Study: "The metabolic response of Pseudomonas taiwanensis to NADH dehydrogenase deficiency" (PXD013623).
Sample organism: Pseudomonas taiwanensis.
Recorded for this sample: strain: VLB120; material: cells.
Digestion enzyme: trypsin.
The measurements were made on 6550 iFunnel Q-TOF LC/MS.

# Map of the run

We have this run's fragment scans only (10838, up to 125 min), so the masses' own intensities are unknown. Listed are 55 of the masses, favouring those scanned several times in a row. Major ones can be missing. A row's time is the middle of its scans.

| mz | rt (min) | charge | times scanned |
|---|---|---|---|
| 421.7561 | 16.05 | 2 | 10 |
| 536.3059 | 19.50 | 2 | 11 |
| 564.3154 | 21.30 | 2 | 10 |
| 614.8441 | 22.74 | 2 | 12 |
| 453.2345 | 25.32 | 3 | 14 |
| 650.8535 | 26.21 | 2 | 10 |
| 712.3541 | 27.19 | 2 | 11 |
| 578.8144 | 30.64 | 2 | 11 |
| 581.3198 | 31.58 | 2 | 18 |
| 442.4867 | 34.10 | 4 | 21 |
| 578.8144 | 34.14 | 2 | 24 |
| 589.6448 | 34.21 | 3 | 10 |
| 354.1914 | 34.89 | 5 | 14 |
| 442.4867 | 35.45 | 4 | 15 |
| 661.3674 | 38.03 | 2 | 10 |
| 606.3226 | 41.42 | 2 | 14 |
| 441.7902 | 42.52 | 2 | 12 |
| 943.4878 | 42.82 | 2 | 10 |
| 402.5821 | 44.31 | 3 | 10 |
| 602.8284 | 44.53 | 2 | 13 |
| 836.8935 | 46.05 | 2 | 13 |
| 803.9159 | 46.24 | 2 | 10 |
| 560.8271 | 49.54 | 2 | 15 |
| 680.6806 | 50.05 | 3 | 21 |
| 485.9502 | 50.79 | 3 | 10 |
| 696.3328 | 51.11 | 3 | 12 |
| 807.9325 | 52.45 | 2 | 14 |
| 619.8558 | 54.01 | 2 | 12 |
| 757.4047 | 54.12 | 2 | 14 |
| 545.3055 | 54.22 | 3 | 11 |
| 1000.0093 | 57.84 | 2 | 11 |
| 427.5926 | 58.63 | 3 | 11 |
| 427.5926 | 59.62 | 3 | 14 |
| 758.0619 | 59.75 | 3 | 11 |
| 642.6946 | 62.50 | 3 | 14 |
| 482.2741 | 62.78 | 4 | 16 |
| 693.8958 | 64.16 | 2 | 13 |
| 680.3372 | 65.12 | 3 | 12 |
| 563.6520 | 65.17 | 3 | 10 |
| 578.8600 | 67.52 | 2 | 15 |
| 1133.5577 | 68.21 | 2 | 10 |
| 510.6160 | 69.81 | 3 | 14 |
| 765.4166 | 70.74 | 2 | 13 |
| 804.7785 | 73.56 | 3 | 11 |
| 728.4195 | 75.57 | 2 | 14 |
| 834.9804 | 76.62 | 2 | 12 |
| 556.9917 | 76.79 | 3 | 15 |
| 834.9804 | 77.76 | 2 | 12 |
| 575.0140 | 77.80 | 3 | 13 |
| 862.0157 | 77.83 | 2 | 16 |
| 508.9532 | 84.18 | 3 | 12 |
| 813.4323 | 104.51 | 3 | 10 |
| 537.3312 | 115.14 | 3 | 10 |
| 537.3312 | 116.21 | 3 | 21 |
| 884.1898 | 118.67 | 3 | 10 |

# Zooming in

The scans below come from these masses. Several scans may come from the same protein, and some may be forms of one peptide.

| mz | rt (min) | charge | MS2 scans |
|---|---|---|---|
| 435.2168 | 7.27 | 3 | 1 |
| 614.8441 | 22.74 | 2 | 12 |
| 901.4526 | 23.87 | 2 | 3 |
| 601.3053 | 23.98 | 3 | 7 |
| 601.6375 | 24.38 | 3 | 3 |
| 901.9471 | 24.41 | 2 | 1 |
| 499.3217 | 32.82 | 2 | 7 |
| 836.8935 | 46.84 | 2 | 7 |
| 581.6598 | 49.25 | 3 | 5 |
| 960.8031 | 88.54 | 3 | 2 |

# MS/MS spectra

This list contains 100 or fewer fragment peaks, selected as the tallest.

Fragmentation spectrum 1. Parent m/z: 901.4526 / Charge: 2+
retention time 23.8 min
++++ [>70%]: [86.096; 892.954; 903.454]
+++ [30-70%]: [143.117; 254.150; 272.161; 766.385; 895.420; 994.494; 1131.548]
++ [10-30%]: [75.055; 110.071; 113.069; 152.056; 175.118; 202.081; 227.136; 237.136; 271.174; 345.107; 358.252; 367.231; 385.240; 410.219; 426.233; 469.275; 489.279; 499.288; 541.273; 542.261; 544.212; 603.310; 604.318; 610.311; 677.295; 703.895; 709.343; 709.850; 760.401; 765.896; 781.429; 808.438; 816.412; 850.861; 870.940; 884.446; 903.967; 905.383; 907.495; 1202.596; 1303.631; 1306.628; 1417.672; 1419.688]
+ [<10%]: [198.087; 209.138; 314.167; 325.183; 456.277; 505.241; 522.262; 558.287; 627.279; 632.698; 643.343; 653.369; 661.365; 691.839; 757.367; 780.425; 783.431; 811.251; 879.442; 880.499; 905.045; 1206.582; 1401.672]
Fragment ions: 175.118 is y1+ +R | 489.279 is y4+ +SNI | 603.310 is y5+ +N | 766.385 is y6+ +Y | 895.420 is y7+ +E | 994.494 is y8+ +V | 1131.548 is y9+ +H | 1202.596 is y10+ +A | 1303.631 is y11+ +T | 1417.672 is y12+ +N | 709.343 is y12++ | 765.896 is y13++ +I | 816.412 is y14++ +T | 272.161 is b3+ +GIT | 385.240 is b4+ +I | 499.288 is b5+ +N | 808.438 is b8+ +TAH | 907.495 is b9+ +V | 271.174 is y2-NH3+ | 757.367 is y13-NH3++ | 254.150 is b3-H2O+ | 367.231 is b4-H2O+ | 653.369 is b7-H2O+ | 691.839 is b13-H2O++ | 143.117 is a2+ | 892.954 is precursor-NH3++ | 202.081 is NS internal | 209.138 is HV-CO internal | 237.136 is HV internal | 86.096 is imm. L/I | 110.071 is imm. H | 709.850 is y12++ M+1
Hits: {"GITINTAHVEYNSNIR": "99%"}

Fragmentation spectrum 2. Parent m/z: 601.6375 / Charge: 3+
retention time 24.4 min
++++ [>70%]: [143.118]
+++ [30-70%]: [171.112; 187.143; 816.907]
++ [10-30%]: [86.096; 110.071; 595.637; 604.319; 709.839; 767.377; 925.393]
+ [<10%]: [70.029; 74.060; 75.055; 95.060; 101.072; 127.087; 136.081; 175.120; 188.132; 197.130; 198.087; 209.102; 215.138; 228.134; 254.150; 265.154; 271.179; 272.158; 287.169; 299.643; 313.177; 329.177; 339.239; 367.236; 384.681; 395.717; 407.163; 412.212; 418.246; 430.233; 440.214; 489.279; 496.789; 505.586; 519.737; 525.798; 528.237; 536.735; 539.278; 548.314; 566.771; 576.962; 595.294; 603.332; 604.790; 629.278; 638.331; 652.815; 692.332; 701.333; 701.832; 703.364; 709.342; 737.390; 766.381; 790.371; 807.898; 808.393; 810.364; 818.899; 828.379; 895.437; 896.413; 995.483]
Relative to scan 1, the neutral mass is about 1.00 Da heavier. Recurring here: that scan's b3+, y1+ and y4+. Shifted by that mass, divided by the ion's charge: scan 1's y6+ to 767.377, y7+ to 896.413, y8+ to 995.483, y12++ to 709.839, y13++ to 766.381.
Fragment ions: 175.120 is y1+ +R | 489.279 is y4+ +SNI | 767.377 is y6+ +YN[Deamidated] | 896.413 is y7+ +E | 995.483 is y8+ +V | 566.771 is y9++ +H | 652.815 is y11++ +TA | 709.839 is y12++ +N | 766.381 is y13++ +I | 816.907 is y14++ +T | 171.112 is b2+ +GI | 272.158 is b3+ +T | 701.333 is b13++ | 271.179 is y2-NH3+ | 807.898 is y14-H2O++ | 808.393 is y14-NH3++ | 254.150 is b3-H2O+ | 367.236 is b4-H2O+ | 395.717 is b8-H2O++ | 692.332 is b13-H2O++ | 143.118 is a2+ | 595.637 is precursor-H2O+++ | 187.143 is IT-CO internal | 197.130 is IT-H2O internal | 209.102 is AH internal | 215.138 is IT internal | 228.134 is IN internal | 430.233 is TINT internal | 74.060 is imm. T | 86.096 is imm. L/I | 110.071 is imm. H | 701.832 is b13++ M+1
Hits: {"GITINTAHVEYN[Deamidated]SNIR": "80%", "something unlisted": "20%"}

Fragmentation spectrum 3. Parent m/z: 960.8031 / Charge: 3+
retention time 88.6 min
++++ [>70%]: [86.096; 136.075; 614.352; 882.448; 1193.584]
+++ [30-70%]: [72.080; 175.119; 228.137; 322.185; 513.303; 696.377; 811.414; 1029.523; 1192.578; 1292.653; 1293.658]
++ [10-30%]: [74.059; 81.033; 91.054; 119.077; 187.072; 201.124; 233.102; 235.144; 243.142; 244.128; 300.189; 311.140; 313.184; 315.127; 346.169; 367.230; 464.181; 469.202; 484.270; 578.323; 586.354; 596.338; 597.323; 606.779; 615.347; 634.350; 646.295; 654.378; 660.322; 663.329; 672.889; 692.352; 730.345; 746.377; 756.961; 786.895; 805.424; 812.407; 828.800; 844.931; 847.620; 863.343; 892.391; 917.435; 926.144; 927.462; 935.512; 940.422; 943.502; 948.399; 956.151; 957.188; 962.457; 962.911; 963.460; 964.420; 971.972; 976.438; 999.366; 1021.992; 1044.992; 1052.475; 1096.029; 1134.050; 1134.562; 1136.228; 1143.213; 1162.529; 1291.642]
Fragment ions: nothing assigned
Hits: unknown

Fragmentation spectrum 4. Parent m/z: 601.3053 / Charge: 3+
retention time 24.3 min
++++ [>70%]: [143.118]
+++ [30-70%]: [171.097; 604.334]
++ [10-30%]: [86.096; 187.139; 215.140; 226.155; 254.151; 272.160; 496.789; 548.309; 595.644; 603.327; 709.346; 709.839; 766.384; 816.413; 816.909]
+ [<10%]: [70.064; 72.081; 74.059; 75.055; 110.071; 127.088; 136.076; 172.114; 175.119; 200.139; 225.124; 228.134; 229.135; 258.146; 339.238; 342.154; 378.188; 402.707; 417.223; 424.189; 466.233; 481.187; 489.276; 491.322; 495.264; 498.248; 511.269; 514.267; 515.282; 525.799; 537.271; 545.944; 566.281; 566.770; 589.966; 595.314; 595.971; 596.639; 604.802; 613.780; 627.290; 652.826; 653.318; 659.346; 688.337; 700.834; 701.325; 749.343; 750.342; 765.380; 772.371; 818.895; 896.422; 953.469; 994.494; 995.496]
The same neutral mass as scan 1, in a different charge state and at about the same time. Shared peaks include that scan's b3+, y1+, y4+, y6+, y8+, y12++ and y14++.
Fragment ions: 175.119 is y1+ +R | 489.276 is y4+ +SNI | 603.327 is y5+ +N | 766.384 is y6+ +Y | 994.494 is y8+ +VE | 566.281 is y9++ +H | 709.346 is y12++ +NTA | 816.413 is y14++ +TI | 272.160 is b3+ +GIT | 700.834 is b13++ | 254.151 is b3-H2O+ | 143.118 is a2+ | 595.314 is precursor-H2O+++ | 200.139 is IN-CO internal | 215.140 is IT internal | 228.134 is IN internal | 72.081 is imm. V | 74.059 is imm. T | 86.096 is imm. L/I | 110.071 is imm. H | 136.076 is imm. Y | 816.909 is y14++ M+1 | 995.496 is y8+ M+1
Hits: {"GITINTAHVEYNSNIR": "99%"}

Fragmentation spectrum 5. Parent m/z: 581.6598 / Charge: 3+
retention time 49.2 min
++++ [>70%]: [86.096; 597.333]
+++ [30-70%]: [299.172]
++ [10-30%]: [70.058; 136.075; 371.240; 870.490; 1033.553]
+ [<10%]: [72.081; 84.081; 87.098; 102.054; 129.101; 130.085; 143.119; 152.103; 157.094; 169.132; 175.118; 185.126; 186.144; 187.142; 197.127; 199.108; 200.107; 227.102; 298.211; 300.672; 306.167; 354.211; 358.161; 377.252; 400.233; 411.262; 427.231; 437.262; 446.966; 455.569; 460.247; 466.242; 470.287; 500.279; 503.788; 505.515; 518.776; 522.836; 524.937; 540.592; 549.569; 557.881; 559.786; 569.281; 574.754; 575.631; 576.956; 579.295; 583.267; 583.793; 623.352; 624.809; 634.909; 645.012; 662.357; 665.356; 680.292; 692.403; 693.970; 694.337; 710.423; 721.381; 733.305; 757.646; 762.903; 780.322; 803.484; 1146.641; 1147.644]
Fragment ions: 175.118 is y1+ +R | 371.240 is y3+ +PV | 500.279 is y4+ +E | 597.333 is y5+ +P | 299.172 is y5++ | 710.423 is y6+ +I | 400.233 is b7++ | 870.490 is b8+ +A | 1033.553 is b9+ +Y | 1146.641 is b10+ +I | 354.211 is y3-NH3+ | 692.403 is y6-H2O+ | 427.231 is b8-NH3++ | 169.132 is PV-CO internal | 197.127 is PV internal | 199.108 is PE-CO internal | 227.102 is PE internal | 72.081 is imm. V | 84.081 is imm. K-NH3 | 86.096 is imm. L/I | 102.054 is imm. E | 136.075 is imm. Y | 87.098 is imm. L/I M+1 | 1147.644 is b10+ M+1
Hits: {"KLVETLDAYIPEPVR": "99%"}

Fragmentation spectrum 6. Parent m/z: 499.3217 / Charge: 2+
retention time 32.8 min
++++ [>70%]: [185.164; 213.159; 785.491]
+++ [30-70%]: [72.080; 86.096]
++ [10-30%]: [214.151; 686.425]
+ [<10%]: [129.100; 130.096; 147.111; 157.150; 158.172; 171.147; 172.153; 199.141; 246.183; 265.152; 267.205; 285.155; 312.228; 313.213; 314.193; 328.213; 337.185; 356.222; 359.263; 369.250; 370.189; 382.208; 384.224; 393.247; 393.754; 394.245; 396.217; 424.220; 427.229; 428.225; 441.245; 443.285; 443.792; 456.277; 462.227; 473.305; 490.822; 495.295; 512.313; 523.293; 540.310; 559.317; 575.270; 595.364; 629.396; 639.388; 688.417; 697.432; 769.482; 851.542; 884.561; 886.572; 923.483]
Fragment ions: 147.111 is y1+ +K | 246.183 is y2+ +V | 359.263 is y3+ +L | 473.305 is y4+ +N | 629.396 is y6+ +GV | 686.425 is y7+ +G | 785.491 is y8+ +V | 393.247 is y8++ | 884.561 is y9+ +V | 213.159 is b2+ +LV | 312.228 is b3+ +V | 369.250 is b4+ +G | 639.388 is b7+ +GVN | 851.542 is b9+ +LV | 456.277 is y4-NH3+ | 185.164 is a2+ | 384.224 is GVNL internal | 72.080 is imm. V | 86.096 is imm. L/I
Hits: {"LVVGGVNLVK": "99%"}

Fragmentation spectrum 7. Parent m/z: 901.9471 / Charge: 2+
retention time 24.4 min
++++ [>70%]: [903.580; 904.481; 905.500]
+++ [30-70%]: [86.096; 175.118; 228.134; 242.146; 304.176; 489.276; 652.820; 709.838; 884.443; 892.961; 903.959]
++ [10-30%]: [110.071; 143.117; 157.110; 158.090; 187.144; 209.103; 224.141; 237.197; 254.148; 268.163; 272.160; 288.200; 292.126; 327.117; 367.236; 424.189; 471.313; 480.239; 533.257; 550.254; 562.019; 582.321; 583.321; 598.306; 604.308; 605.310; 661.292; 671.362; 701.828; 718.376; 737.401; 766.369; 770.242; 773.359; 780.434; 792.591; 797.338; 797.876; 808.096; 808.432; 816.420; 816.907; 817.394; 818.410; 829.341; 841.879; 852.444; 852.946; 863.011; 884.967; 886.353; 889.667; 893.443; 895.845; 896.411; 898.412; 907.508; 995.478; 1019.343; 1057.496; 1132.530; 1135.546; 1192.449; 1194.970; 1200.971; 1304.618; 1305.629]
Against scan 4, the neutral mass is about 0.99 Da heavier. The peaks in common include that scan's b3+, y1+ and y4+. Shifted by that mass, divided by the ion's charge: that scan's y5+ to 604.308, y8+ to 995.478, y12++ to 709.838, y14++ to 816.907.
Fragment ions: 175.118 is y1+ +R | 288.200 is y2+ +I | 489.276 is y4+ +SN | 604.308 is y5+ +N[Deamidated] | 896.411 is y7+ +EY | 995.478 is y8+ +V | 1132.530 is y9+ +H | 1304.618 is y11+ +TA | 652.820 is y11++ | 709.838 is y12++ +N | 766.369 is y13++ +I | 816.907 is y14++ +T | 272.160 is b3+ +GIT | 671.362 is b7+ | 808.432 is b8+ +H | 907.508 is b9+ +V | 157.110 is y1-H2O+ | 158.090 is y1-NH3+ | 254.148 is b3-H2O+ | 367.236 is b4-H2O+ | 582.321 is b6-H2O+ | 143.117 is a2+ | 780.434 is a8+ | 892.961 is precursor-H2O++ | 893.443 is precursor-NH3++ | 86.096 is imm. L/I | 110.071 is imm. H | 1305.629 is y11+ M+1
Hits: {"GITINTAHVEYN[Deamidated]SNIR": "98%"}

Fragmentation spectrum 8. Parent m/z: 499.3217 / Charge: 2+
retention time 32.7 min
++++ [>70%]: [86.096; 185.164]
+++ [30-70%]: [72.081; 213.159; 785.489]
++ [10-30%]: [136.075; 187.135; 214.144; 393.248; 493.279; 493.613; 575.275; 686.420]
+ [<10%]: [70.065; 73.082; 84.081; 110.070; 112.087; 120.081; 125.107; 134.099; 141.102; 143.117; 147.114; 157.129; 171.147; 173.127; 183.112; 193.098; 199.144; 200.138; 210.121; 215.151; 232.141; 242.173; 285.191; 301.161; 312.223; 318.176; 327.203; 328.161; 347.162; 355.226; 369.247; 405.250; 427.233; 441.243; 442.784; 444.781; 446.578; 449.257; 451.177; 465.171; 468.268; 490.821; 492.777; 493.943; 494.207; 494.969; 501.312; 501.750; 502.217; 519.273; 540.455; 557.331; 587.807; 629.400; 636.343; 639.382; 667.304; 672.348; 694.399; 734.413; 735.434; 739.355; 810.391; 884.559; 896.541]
Same precursor as scan 6 and at about the same time. The peaks in common include scan 6's b4+, b7+, y1+, y6+, y7+, y8+, y8++ and y9+.
Fragment ions: 147.114 is y1+ +K | 629.400 is y6+ | 686.420 is y7+ +G | 785.489 is y8+ +V | 393.248 is y8++ | 884.559 is y9+ +V | 442.784 is y9++ | 213.159 is b2+ +LV | 312.223 is b3+ +V | 369.247 is b4+ +G | 639.382 is b7+ +GVN | 735.434 is b8-NH3+ | 185.164 is a2+ | 199.144 is VV internal | 327.203 is VNL internal | 328.161 is GGVN internal | 72.081 is imm. V | 84.081 is imm. K-NH3 | 86.096 is imm. L/I
Hits: {"LVVGGVNLVK": "99%"}

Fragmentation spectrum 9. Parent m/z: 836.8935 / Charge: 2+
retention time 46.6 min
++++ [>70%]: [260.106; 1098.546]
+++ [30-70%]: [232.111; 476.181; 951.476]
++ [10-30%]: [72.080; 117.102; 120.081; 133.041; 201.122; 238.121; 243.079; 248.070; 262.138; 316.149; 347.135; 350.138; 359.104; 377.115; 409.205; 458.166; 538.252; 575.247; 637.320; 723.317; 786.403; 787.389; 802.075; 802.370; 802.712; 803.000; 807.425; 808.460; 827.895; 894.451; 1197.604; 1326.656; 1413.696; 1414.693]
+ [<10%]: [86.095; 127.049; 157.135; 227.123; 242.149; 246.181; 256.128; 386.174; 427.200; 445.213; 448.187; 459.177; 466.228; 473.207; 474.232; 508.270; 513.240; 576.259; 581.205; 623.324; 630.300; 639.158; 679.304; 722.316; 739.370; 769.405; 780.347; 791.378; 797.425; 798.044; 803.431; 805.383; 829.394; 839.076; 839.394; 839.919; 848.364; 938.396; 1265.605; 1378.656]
Fragment ions: 262.138 is y2+ +DK | 409.205 is y3+ +F | 538.252 is y4+ +E | 637.320 is y5+ +V | 807.425 is y7+ +AV | 894.451 is y8+ +S | 951.476 is y9+ +G | 1098.546 is y10+ +F | 1197.604 is y11+ +V | 1326.656 is y12+ +E | 1413.696 is y13+ +S | 260.106 is b2+ +VC[Carbamidomethyl] | 347.135 is b3+ +S | 476.181 is b4+ +E | 575.247 is b5+ +V | 722.316 is b6+ +F | 458.166 is b4-H2O+ | 848.364 is b8-H2O+ | 232.111 is a2+ | 448.187 is a4+ | 827.895 is precursor-H2O++ | 248.070 is C[Carbamidomethyl]S internal | 316.149 is SEV internal | 72.080 is imm. V | 120.081 is imm. F | 133.041 is imm. C(cam) | 1414.693 is y13+ M+1
Hits: {"VC[Carbamidomethyl]SEVFGSAVVEFDK": "99%"}

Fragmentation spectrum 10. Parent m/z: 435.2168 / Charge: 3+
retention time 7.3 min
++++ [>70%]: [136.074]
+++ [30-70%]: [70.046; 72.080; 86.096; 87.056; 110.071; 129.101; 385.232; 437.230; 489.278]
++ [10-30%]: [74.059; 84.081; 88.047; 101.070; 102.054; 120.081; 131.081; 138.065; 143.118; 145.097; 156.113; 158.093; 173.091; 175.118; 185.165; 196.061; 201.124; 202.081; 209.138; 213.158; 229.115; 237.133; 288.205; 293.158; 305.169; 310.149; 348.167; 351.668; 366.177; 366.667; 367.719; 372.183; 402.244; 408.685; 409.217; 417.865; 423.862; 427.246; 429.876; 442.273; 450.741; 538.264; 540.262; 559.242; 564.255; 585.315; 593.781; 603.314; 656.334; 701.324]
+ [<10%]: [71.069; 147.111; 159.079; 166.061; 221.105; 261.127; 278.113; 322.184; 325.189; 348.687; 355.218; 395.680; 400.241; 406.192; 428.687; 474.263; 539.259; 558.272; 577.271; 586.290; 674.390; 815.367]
Compared with scan 1, this peptide measures about 498.26 Da lighter. Recurring here: scan 1's y1+, y4+ and y5+.
Fragment ions: 175.118 is y1+ +R | 288.205 is y2+ +I | 402.244 is y3+ +N | 489.278 is y4+ +S | 603.314 is y5+ +N | 173.091 is b2+ +TA | 310.149 is b3+ +H | 409.217 is b4+ +V | 538.264 is b5+ +E | 701.324 is b6+ +Y | 815.367 is b7+ +N | 158.093 is y1-NH3+ | 585.315 is y5-H2O+ | 586.290 is y5-NH3+ | 293.158 is y5-H2O++ | 74.059 is a1+ | 145.097 is a2+ | 348.167 is HVE-H2O internal | 366.177 is HVE internal | 72.080 is imm. V | 86.096 is imm. L/I | 87.056 is imm. N | 102.054 is imm. E | 110.071 is imm. H | 136.074 is imm. Y
Hits: {"TAHVEYNSNIR": "99%"}

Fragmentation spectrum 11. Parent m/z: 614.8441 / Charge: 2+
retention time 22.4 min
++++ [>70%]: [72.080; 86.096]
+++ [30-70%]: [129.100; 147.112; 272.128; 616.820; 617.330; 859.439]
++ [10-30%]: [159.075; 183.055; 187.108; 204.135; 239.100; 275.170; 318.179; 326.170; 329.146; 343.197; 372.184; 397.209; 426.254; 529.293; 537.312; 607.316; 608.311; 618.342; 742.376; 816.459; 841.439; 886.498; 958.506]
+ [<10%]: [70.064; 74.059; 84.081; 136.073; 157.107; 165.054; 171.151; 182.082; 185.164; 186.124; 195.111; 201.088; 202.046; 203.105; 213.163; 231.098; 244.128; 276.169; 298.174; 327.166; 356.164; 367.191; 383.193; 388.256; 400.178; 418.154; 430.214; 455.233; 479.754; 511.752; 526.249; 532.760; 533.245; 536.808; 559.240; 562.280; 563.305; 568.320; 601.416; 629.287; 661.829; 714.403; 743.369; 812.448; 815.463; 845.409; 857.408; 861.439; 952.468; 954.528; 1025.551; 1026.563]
Fragment ions: 147.112 is y1+ +K | 204.135 is y2+ +G | 275.170 is y3+ +A | 388.256 is y4+ +I | 536.808 is y10++ | 629.287 is b5+ | 742.376 is b6+ +I | 841.439 is b7+ +V | 954.528 is b8+ +I | 1025.551 is b9+ +A | 129.100 is y1-H2O+ | 186.124 is y2-H2O+ | 187.108 is y2-NH3+ | 72.080 is imm. V | 84.081 is imm. K-NH3 | 86.096 is imm. L/I | 537.312 is y10++ M+1 | 1026.563 is b9+ M+1
Hits: {"RDDEIIVIAGK": "99%"}

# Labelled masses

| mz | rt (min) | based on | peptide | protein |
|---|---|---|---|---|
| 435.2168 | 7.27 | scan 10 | TAHVEYNSNIR | tuf |
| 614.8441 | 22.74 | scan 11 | RDDEIIVIAGK | rplX |
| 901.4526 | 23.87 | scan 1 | GITINTAHVEYNSNIR | tuf |
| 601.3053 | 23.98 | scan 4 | GITINTAHVEYNSNIR | tuf |
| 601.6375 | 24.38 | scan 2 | GITINTAHVEYN[Deamidated]SNIR (uncertain) | tuf, if the peptide is right |
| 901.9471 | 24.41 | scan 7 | GITINTAHVEYN[Deamidated]SNIR | tuf |
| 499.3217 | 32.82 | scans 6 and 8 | LVVGGVNLVK | rplX |
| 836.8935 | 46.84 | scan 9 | VC[Carbamidomethyl]SEVFGSAVVEFDK | tuf |
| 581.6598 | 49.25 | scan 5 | KLVETLDAYIPEPVR | tuf |
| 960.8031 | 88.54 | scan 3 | unknown | - |

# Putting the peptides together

- Scans 1, 4, 5, 7, 9 and 10: 4 peptides of Elongation factor Tu (tuf, A0ABR6VFV8). These scans cover residues 10-24, 35-50 and 169-183 of its 368 residues. Scan 2 may belong here too.
- Scans 6, 8 and 11: 2 peptides of Large ribosomal subunit protein uL24 (rplX, A0ABR6VD94). These scans cover residues 6-16 and 33-42 of its 104 residues.